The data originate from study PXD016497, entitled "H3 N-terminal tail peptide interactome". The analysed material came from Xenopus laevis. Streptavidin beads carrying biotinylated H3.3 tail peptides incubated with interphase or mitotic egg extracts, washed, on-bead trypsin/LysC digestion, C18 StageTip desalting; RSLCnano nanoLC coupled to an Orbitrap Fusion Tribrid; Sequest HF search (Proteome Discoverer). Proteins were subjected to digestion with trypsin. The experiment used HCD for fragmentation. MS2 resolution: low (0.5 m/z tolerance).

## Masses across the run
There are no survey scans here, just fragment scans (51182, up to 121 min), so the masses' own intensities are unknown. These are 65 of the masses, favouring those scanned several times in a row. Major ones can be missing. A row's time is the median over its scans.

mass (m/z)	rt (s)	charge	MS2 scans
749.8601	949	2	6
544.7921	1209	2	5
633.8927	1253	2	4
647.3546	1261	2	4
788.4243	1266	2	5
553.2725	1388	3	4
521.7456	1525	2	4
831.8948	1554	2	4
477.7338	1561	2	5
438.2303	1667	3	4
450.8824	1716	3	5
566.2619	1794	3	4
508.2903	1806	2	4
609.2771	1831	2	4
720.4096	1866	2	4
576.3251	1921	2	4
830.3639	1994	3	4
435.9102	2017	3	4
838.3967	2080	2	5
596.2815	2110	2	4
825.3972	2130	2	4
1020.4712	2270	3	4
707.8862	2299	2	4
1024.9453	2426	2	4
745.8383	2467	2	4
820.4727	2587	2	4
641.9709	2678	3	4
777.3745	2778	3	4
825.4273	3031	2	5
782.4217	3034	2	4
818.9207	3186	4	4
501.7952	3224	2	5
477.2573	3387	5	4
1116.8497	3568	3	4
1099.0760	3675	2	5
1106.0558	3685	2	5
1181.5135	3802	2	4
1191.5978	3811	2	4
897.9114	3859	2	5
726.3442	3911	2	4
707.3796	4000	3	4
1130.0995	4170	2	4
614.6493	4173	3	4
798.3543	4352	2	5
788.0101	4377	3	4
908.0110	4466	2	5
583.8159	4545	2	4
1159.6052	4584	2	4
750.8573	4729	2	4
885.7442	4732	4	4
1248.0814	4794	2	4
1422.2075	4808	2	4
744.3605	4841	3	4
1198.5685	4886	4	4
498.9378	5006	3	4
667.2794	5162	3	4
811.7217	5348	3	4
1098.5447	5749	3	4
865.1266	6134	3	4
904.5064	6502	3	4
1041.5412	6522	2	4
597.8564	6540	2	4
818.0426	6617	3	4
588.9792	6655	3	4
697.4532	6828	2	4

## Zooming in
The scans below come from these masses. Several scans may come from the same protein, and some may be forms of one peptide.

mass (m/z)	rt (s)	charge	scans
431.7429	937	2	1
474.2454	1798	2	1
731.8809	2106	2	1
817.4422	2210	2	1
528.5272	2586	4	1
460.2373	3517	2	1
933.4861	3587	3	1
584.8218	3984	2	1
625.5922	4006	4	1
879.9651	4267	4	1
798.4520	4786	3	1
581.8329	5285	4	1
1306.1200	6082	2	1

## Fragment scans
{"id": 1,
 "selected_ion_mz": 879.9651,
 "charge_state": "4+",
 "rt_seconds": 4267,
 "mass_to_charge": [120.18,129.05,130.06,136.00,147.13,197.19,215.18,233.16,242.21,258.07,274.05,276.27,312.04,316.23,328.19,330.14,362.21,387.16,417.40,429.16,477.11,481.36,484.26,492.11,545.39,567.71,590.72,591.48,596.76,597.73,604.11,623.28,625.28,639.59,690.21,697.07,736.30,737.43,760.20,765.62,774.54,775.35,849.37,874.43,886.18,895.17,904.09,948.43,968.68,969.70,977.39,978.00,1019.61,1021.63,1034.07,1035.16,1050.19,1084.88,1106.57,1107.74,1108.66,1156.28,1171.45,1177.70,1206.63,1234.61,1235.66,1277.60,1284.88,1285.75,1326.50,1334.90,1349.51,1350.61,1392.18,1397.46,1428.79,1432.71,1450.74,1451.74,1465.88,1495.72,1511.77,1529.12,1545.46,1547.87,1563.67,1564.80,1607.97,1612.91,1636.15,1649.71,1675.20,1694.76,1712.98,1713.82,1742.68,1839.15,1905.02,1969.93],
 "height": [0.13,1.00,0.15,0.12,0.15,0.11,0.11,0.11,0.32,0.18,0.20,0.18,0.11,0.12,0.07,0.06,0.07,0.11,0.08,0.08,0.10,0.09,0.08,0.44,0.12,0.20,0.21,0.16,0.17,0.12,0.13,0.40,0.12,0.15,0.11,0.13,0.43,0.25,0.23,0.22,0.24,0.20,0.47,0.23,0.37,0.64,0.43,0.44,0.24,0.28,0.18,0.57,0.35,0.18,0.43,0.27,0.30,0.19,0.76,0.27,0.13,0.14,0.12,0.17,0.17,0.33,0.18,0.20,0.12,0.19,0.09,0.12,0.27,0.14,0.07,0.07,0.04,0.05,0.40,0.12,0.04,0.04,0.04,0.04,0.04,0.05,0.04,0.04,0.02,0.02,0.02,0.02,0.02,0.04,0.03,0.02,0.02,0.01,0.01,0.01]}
Likeliest peptide: LKPAFIKPHGSVTAANSSFLTDGASAVLIMSEEK (99%)
Protein: Trifunctional enzyme subunit beta, mitochondrial (XELAEV_18028316mg, A0A974HKZ7)
Peaks accounted for: 120.18 is F immonium, 129.05 is y1-H2O+, 147.13 is y1+, 242.21 is b2+, 258.07 is y2-H2O+, 276.27 is y2+, 312.04 is y5++, 387.16 is y3-H2O+, 492.11 is y4+, 545.39 is b10++, 623.28 is y5+, 736.30 is y6+, 737.43 is y6+ isotope, 760.20 is b15++, 849.37 is y7+, 895.17 is b18-H2O++, 904.09 is b18++, 948.43 is y8+, 968.68 is b19-H2O++, 978.00 is b19++, 1019.61 is y9+, 1034.07 is b20++, 1084.88 is b21++, 1106.57 is y10+, 1107.74 is y10+ isotope, 1171.45 is y23++, 1177.70 is y11+, 1206.63 is b24++, 1234.61 is y12+, 1235.66 is y12+ isotope, 1334.90 is b27++, 1349.51 is y13+, 1350.61 is y13+ isotope, 1432.71 is y14-H2O+, 1450.74 is y14+, 1451.74 is y14+ isotope, 1545.46 is y30-H2O++, 1547.87 is b31-H2O++, 1563.67 is y15+, 1564.80 is y15+ isotope

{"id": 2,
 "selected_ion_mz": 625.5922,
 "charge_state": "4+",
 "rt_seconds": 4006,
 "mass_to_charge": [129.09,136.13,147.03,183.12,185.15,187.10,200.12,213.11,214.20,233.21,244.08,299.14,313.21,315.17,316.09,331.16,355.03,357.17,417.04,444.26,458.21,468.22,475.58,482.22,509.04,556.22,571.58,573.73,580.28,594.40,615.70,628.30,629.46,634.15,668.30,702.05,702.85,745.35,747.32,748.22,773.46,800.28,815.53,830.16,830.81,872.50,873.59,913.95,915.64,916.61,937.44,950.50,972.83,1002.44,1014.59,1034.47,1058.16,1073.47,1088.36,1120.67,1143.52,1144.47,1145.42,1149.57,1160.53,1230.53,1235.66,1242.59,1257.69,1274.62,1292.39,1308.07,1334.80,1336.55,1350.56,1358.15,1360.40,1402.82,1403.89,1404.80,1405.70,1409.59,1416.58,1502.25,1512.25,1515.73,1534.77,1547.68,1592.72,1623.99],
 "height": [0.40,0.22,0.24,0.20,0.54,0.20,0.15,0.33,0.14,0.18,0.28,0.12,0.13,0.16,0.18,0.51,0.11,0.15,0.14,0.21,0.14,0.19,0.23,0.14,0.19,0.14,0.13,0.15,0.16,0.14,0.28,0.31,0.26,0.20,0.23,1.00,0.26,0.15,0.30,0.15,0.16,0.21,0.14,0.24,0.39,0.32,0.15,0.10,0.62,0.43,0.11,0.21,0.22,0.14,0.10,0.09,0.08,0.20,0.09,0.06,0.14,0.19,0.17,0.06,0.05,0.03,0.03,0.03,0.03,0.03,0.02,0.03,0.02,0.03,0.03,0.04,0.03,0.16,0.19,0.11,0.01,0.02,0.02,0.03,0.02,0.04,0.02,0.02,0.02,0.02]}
Likeliest peptide: AQDAGLLSDIIPYKVPGRETVEK (90%)
Protein: Trifunctional enzyme subunit beta, mitochondrial (XELAEV_18028316mg, A0A974HKZ7)
Peaks accounted for: 129.09 is y1-H2O+, 136.13 is Y immonium, 147.03 is y1+, 183.12 is b2-NH3+, 200.12 is b2+, 315.17 is b3+, 357.17 is y3-H2O+, 458.21 is y4-H2O+ or y8++, 556.22 is b6+, 702.05 is y12++, 872.50 is y15++, 915.64 is y8+, 916.61 is y8+ isotope, 972.83 is y17++, 1014.59 is y9+, 1402.82 is y12+, 1515.73 is y13+

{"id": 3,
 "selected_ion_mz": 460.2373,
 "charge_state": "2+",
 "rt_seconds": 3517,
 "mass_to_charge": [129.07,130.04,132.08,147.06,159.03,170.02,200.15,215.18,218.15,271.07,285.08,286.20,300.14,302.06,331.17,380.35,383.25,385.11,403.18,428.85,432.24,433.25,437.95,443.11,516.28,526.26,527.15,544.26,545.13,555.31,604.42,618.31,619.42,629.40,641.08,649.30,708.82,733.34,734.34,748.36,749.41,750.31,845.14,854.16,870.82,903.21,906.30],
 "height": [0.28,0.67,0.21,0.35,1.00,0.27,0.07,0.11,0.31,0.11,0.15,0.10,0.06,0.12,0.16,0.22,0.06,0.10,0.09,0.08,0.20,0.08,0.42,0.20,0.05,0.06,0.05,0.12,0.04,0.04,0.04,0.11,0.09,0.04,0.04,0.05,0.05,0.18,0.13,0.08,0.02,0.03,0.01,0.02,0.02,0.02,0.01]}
Likeliest peptide: WDWTLAK (98%)
Protein: Arachidonate 12-lipoxygenase, 12R type S homeolog (alox12b.S, Q5FWK8)
Peaks accounted for: 129.07 is y1-H2O+, 130.04 is y1-NH3+, 147.06 is y1+, 200.15 is y2-H2O+, 218.15 is y2+, 285.08 is b2-NH3+, 302.06 is b2+, 331.17 is y3+, 432.24 is y4+, 618.31 is y5+, 733.34 is y6+

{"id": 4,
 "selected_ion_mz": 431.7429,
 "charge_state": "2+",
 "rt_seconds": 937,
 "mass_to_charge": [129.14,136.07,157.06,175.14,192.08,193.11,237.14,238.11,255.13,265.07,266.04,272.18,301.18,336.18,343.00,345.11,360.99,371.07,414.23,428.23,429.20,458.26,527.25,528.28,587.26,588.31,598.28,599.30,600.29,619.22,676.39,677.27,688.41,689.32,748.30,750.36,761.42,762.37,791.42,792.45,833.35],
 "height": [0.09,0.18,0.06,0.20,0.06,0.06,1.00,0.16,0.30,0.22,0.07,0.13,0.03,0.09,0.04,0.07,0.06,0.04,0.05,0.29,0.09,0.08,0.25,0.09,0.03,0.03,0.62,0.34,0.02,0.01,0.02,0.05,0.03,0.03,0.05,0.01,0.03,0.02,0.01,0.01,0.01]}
Likeliest peptide: TYAVGVPR (99%)
Protein: Arachidonate 12-lipoxygenase, 12R type S homeolog (alox12b.S, Q5FWK8)
Peaks accounted for: 136.07 is Y immonium, 157.06 is y1-H2O+, 175.14 is y1+, 237.14 is a2+, 255.13 is y2-NH3+, 265.07 is b2+, 272.18 is y2+, 336.18 is b3+, 371.07 is y3+, 428.23 is y4+, 429.20 is y4+ isotope, 527.25 is y5+, 528.28 is y5+ isotope, 598.28 is y6+, 688.41 is b7+, 761.42 is y7+

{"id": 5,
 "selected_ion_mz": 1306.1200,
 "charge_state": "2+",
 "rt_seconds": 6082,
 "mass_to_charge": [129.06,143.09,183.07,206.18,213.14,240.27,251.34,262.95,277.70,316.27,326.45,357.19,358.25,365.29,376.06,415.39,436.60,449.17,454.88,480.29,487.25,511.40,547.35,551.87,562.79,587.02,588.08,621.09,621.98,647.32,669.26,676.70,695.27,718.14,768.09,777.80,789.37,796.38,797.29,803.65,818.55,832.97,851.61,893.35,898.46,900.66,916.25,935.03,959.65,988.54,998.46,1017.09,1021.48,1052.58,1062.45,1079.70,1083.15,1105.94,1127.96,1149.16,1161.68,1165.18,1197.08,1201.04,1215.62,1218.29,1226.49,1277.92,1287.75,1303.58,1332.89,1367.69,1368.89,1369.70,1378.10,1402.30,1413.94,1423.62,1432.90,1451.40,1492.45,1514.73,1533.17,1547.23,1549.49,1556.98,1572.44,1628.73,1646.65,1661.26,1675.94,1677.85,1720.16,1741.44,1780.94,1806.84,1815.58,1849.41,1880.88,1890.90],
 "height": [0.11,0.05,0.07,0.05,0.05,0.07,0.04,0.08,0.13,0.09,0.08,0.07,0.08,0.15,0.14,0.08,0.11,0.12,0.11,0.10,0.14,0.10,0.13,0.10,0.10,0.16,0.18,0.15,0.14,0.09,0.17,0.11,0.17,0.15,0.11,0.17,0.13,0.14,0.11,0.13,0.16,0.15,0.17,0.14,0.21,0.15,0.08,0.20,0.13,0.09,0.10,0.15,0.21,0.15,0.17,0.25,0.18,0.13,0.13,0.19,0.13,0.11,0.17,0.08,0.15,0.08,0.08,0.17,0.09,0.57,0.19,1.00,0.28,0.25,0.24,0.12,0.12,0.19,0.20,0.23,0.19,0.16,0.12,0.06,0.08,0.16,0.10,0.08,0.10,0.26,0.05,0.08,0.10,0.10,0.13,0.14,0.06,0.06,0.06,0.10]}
Likeliest peptide: no reliable match

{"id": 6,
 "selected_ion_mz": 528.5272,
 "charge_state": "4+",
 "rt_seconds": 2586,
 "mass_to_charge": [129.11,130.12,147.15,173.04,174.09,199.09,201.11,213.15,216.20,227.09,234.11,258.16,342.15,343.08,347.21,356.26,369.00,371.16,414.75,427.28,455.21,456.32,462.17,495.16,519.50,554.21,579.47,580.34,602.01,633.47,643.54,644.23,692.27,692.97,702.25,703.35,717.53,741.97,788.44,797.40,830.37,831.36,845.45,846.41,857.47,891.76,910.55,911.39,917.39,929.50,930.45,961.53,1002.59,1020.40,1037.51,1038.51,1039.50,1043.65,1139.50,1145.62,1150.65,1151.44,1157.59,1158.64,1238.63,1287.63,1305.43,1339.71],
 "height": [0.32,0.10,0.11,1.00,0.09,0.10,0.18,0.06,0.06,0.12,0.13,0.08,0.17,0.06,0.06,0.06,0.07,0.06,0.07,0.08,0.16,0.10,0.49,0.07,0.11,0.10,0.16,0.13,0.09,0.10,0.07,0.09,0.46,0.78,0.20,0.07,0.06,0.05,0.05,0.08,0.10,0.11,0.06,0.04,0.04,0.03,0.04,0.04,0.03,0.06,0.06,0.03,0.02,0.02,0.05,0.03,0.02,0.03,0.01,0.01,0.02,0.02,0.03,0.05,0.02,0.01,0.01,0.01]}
Likeliest peptide: KIEHLDADDIDEIEKISK (99%)
Protein: RNA helicase (ddx19b.S, Q7ZWV1)
Peaks accounted for: 129.11 is y1-H2O+, 147.15 is y1+, 216.20 is y2-H2O+, 234.11 is y2+, 347.21 is y3+, 371.16 is b3+, 462.17 is b8++, 519.50 is b9++, 633.47 is b11++, 644.23 is y11-H2O++ or y11-NH3++, 717.53 is y6+, 930.45 is b16-H2O++, 961.53 is y8+, 1037.51 is b9+, 1038.51 is b9+ isotope, 1150.65 is b10+

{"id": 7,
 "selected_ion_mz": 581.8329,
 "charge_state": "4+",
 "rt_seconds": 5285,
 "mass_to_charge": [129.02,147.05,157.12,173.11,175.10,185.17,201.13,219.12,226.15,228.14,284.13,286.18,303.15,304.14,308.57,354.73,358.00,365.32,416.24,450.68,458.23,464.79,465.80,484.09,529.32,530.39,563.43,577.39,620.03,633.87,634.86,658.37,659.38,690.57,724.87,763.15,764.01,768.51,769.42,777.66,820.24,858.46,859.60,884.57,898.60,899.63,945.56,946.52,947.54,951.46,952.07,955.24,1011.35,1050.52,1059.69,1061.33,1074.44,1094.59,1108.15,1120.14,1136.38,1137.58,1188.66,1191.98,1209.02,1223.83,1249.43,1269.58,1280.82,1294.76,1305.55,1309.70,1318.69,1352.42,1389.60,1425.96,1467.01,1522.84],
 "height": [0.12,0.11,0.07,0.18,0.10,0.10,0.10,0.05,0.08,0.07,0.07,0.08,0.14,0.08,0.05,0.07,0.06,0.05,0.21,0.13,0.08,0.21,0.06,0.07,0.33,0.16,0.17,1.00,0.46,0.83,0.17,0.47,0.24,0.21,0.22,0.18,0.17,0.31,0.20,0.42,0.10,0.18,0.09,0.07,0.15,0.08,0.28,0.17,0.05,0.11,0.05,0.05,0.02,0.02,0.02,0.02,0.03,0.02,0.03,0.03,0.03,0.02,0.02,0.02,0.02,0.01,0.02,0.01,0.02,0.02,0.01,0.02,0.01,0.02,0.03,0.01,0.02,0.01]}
Likeliest peptide: REERPLFPQILSSIELLQR (99%)
Protein: non-specific serine/threonine protein kinase (araf.L, Q6PA51)
Peaks accounted for: 129.02 is a1+, 157.12 is y1-H2O+, 175.10 is y1+, 303.15 is y2+, 416.24 is y3+, 464.79 is b7++, 529.32 is y4+, 633.87 is b10++, 658.37 is y5+, 659.38 is y5+ isotope, 690.57 is b11++, 724.87 is b12-H2O++, 768.51 is b13-H2O++, 777.66 is b13++, 858.46 is y7+, 859.60 is y7+ isotope, 898.60 is b15++, 945.56 is y8+, 946.52 is y8+ isotope, 955.24 is b16++

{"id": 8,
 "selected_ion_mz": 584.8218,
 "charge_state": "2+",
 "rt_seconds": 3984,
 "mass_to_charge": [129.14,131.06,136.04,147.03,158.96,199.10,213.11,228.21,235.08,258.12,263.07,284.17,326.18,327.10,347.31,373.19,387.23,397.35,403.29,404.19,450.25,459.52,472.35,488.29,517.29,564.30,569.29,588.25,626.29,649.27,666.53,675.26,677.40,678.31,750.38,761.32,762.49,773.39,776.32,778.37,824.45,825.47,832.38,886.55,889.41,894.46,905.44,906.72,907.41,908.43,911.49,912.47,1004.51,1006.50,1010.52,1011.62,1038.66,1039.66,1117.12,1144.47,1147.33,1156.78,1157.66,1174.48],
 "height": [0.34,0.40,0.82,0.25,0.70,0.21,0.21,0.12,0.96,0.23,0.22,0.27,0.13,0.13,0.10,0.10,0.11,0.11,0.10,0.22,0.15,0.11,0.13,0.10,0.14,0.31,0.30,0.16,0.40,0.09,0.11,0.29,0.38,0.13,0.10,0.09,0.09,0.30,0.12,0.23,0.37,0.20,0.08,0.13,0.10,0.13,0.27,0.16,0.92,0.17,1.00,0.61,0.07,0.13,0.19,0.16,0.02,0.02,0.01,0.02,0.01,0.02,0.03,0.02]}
Likeliest peptide: SAVSFINGFVK (99%)
Protein: CobW C-terminal domain-containing protein (XELAEV_18006854mg, A0A974E0K7)
Peaks accounted for: 129.14 is y1-H2O+, 131.06 is a2+, 147.03 is y1+, 158.96 is b2+, 228.21 is y2-H2O+, 258.12 is b3+, 327.10 is b4-H2O+, 450.25 is y4+, 564.30 is y5+, 677.40 is y6+, 678.31 is y6+ isotope, 776.32 is b8+, 824.45 is y7+, 825.47 is y7+ isotope, 894.46 is y8-NH3+, 905.44 is b9-H2O+, 911.49 is y8+, 912.47 is y8+ isotope, 1004.51 is b10-H2O+, 1010.52 is y9+

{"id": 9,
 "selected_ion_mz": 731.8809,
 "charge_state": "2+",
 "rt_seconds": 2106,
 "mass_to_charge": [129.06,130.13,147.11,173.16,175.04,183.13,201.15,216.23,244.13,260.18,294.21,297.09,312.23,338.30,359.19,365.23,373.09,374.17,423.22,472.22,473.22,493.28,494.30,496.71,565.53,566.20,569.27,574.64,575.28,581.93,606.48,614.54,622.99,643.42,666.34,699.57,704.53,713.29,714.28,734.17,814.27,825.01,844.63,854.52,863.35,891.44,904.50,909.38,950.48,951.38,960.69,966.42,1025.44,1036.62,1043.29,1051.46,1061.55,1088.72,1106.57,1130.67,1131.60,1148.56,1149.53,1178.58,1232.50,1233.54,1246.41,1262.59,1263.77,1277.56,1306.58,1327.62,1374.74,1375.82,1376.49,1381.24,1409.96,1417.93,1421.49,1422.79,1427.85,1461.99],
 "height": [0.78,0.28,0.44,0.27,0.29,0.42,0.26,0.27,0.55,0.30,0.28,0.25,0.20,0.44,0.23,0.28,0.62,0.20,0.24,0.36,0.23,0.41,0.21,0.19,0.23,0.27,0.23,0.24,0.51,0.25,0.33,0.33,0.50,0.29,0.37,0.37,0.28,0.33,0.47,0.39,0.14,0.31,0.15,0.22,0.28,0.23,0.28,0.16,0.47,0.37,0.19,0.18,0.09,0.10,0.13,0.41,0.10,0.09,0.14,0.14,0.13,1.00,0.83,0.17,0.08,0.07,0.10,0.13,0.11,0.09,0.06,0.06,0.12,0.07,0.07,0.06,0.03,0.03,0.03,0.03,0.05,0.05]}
Likeliest peptide: VTNPTSEQIQAFK (99%)
Protein: non-specific serine/threonine protein kinase (araf.L, Q6PA51)
Peaks accounted for: 129.06 is y1-H2O+, 147.11 is y1+, 173.16 is a2+, 183.13 is b2-H2O+, 201.15 is b2+, 294.21 is y2+, 297.09 is b3-H2O+, 365.23 is y3+, 423.22 is y7-H2O++, 493.28 is y4+, 575.28 is y10++, 606.48 is y5+, 863.35 is y7+, 950.48 is y8+, 1051.46 is y9+, 1130.67 is y10-H2O+, 1148.56 is y10+, 1149.53 is y10+ isotope, 1262.59 is y11+, 1263.77 is y11+ isotope

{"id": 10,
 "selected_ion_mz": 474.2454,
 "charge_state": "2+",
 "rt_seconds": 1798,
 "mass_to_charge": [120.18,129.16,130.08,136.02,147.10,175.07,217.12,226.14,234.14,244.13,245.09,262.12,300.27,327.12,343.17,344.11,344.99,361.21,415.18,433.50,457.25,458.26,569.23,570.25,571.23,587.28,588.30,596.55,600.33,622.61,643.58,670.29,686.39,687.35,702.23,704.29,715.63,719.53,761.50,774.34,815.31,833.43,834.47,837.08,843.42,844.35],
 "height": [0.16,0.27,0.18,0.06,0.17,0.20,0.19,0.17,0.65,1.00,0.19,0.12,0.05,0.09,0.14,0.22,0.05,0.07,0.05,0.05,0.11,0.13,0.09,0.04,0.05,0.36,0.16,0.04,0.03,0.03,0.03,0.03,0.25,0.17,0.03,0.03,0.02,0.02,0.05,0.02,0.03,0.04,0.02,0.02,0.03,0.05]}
Likeliest peptide: NFVEDVPK (99%)
Protein: Arachidonate 12-lipoxygenase, 12R type S homeolog (alox12b.S, Q5FWK8)
Peaks accounted for: 120.18 is F immonium, 129.16 is y1-H2O+, 147.10 is y1+, 226.14 is y2-H2O+, 234.14 is a2+, 244.13 is y2+, 262.12 is b2+, 343.17 is b3-H2O+ or y3+, 344.11 is b3-NH3+, 361.21 is b3+, 458.26 is y4+, 569.23 is y5-H2O+, 587.28 is y5+, 588.30 is y5+ isotope, 686.39 is y6+, 704.29 is b6+, 833.43 is y7+, 834.47 is y7+ isotope

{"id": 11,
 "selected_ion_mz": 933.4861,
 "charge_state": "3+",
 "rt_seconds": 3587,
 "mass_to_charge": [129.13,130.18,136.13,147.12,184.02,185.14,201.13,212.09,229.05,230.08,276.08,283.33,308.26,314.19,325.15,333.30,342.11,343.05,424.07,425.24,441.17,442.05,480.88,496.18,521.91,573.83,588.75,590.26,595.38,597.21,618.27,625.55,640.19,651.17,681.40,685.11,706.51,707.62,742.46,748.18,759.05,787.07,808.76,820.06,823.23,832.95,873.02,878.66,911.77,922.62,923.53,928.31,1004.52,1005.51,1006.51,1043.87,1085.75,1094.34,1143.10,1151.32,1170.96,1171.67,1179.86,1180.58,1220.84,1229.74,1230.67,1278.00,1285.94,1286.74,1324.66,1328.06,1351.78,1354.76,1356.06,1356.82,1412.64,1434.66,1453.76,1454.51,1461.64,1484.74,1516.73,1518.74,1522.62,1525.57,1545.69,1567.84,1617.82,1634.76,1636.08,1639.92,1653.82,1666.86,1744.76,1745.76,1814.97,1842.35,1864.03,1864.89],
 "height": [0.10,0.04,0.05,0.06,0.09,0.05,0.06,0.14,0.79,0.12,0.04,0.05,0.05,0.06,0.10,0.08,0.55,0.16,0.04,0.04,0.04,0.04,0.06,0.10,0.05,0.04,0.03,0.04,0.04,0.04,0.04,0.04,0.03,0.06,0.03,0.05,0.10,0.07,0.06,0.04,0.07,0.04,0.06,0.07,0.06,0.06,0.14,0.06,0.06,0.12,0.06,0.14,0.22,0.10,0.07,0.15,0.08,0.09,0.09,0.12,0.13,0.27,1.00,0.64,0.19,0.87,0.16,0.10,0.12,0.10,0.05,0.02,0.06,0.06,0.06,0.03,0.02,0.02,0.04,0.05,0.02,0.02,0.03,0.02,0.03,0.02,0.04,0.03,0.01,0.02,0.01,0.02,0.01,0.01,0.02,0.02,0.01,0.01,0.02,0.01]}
Likeliest peptide: NNLVGNTNQVEVLQRDPNSPLYSVK (99%)
Protein: RNA helicase (ddx19b.S, Q7ZWV1)
Peaks accounted for: 129.13 is y1-H2O+, 136.13 is Y immonium, 147.12 is y1+, 201.13 is a2+, 212.09 is b2-NH3+ or b4-H2O++, 229.05 is b2+, 314.19 is a3+, 325.15 is b3-NH3+, 333.30 is y3+, 342.11 is b3+, 441.17 is b4+, 496.18 is y4+, 706.51 is y6+, 759.05 is y13++, 873.02 is y15++, 922.62 is y16++, 1004.52 is y9+, 1005.51 is y9+ isotope, 1043.87 is y18++, 1094.34 is y19++, 1143.10 is b21-H2O++, 1151.32 is y20++, 1170.96 is y21-NH3++ or y21-H2O++, 1179.86 is y21++, 1285.94 is y23++, 1516.73 is y13+, 1744.76 is y15+, 1745.76 is y15+ isotope

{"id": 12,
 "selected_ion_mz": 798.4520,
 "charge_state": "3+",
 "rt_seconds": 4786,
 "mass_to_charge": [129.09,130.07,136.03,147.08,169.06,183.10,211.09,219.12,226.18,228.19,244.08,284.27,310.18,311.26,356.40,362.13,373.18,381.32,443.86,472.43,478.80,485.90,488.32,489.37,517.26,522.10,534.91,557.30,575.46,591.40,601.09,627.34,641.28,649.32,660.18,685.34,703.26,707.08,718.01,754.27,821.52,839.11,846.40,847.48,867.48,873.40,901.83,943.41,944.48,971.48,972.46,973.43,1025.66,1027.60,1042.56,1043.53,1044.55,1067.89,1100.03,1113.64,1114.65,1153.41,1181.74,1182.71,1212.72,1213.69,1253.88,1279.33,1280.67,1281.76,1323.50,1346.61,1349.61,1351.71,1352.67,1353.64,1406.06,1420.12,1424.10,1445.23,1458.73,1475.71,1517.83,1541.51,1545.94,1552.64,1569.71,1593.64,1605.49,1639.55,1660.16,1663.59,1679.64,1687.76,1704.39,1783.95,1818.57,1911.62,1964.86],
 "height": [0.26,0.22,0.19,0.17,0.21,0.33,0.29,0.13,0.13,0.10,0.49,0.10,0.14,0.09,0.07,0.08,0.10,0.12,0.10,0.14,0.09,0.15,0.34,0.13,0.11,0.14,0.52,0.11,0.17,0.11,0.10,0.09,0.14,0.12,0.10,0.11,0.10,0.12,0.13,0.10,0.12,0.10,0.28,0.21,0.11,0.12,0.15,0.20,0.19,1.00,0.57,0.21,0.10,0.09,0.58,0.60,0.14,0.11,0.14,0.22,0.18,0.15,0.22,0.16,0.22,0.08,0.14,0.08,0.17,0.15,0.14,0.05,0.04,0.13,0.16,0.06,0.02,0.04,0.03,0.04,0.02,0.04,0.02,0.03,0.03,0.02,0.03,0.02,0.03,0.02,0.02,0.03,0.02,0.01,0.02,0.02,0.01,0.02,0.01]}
Likeliest peptide: IIERDTSGVPIVAPVSTGLPFPK (99%)
Protein: RNA polymerase II-associated protein 1 (XELAEV_18041091mg, A0A974C1H2)
Peaks accounted for: 129.09 is y1-H2O+, 147.08 is y1+, 226.18 is y2-H2O+, 244.08 is y2+, 373.18 is y3-H2O+, 488.32 is y4+, 489.37 is y4+ isotope, 534.91 is b10++, 557.30 is y11++, 591.40 is b11++, 627.34 is b5+, 641.28 is b12++ or y6-NH3+, 846.40 is y8+, 971.48 is b9+, 972.46 is b9+ isotope, 1042.56 is y10+, 1113.64 is y11+, 1114.65 is y11+ isotope, 1181.74 is b11+, 1182.71 is b11+ isotope, 1212.72 is y12+, 1213.69 is y12+ isotope, 1280.67 is b12+, 1281.76 is b12+ isotope, 1351.71 is b13+

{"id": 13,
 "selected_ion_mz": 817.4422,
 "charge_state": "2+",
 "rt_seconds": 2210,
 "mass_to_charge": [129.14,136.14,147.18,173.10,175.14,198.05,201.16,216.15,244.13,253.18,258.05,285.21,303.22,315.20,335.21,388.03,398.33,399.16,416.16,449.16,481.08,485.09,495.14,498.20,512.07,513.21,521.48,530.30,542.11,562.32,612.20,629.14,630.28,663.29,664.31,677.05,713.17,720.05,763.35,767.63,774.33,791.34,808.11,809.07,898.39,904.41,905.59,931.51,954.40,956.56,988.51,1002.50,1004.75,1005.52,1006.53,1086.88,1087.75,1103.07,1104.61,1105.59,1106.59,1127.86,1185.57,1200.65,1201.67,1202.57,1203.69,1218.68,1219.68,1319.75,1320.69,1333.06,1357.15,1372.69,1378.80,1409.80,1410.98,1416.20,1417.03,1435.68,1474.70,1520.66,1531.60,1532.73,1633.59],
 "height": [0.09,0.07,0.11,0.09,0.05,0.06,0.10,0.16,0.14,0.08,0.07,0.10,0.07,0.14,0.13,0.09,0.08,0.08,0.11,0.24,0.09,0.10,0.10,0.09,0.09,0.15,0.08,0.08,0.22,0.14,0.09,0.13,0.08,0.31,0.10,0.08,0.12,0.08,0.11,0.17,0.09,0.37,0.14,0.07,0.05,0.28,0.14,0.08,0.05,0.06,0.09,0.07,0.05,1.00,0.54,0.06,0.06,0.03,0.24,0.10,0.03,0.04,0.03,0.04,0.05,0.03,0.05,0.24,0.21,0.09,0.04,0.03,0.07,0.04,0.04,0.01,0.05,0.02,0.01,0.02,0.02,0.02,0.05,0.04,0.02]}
Likeliest peptide: LSNTNVTLQTINSTK (99%)
Protein: Homeotic protein spalt-major (XELAEV_18046188mg, A0A974H0M4)
Peaks accounted for: 129.14 is y1-H2O+, 147.18 is y1+, 173.10 is a2+, 201.16 is b2+, 315.20 is b3+, 335.21 is y3+, 398.33 is b4-H2O+, 416.16 is b4+, 449.16 is y4+, 512.07 is b5-H2O+, 513.21 is b5-NH3+, 530.30 is b5+, 562.32 is y5+, 612.20 is b6-NH3+, 629.14 is b6+, 663.29 is y6+, 664.31 is y6+ isotope, 774.33 is y7-NH3+, 791.34 is y7+, 904.41 is y8+, 905.59 is y8+ isotope, 954.40 is b9-NH3+, 988.51 is y9-NH3+, 1005.52 is y9+, 1006.53 is y9+ isotope, 1104.61 is y10+, 1105.59 is y10+ isotope, 1185.57 is b11+, 1200.65 is y11-H2O+, 1201.67 is y11-NH3+, 1202.57 is y11-NH3+ isotope, 1218.68 is y11+, 1219.68 is y11+ isotope, 1319.75 is y12+, 1320.69 is y12+ isotope

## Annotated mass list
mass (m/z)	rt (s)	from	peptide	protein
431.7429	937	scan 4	TYAVGVPR	alox12b.S
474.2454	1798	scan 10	NFVEDVPK	alox12b.S
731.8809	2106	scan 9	VTNPTSEQIQAFK	araf.L
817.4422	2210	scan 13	LSNTNVTLQTINSTK	Homeotic protein spalt-major (A0A974H0M4)
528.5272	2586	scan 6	KIEHLDADDIDEIEKISK	ddx19b.S
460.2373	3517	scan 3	WDWTLAK	alox12b.S
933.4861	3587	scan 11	NNLVGNTNQVEVLQRDPNSPLYSVK	ddx19b.S
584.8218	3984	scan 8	SAVSFINGFVK	CobW C-terminal domain-containing protein (A0A974E0K7)
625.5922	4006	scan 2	AQDAGLLSDIIPYKVPGRETVEK	Trifunctional enzyme subunit beta, mitochondrial (A0A974HKZ7)
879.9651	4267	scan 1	LKPAFIKPHGSVTAANSSFLTDGASAVLIMSEEK	Trifunctional enzyme subunit beta, mitochondrial (A0A974HKZ7)
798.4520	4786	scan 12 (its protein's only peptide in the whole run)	IIERDTSGVPIVAPVSTGLPFPK	RNA polymerase II-associated protein 1 (A0A974C1H2) (rests on one peptide)
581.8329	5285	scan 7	REERPLFPQILSSIELLQR	araf.L
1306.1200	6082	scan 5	unassigned	-

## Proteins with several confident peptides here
- Scans 1 and 2: 2 peptides of Trifunctional enzyme subunit beta, mitochondrial (XELAEV_18028316mg, A0A974HKZ7). These scans cover residues 251-273 and 288-321 of its 470 residues.
- Scans 3, 4 and 10: 3 peptides of Arachidonate 12-lipoxygenase, 12R type S homeolog (alox12b.S, Q5FWK8). These scans cover residues 148-155, 345-351 and 621-628 of its 670 residues.
- Scans 6 and 11: 2 peptides of RNA helicase (ddx19b.S, Q7ZWV1). These scans cover residues 77-101 and 470-487 of its 487 residues.
- Scans 7 and 9: 2 peptides of non-specific serine/threonine protein kinase (araf.L, Q6PA51). These scans cover residues 375-387 and 589-607 of its 643 residues.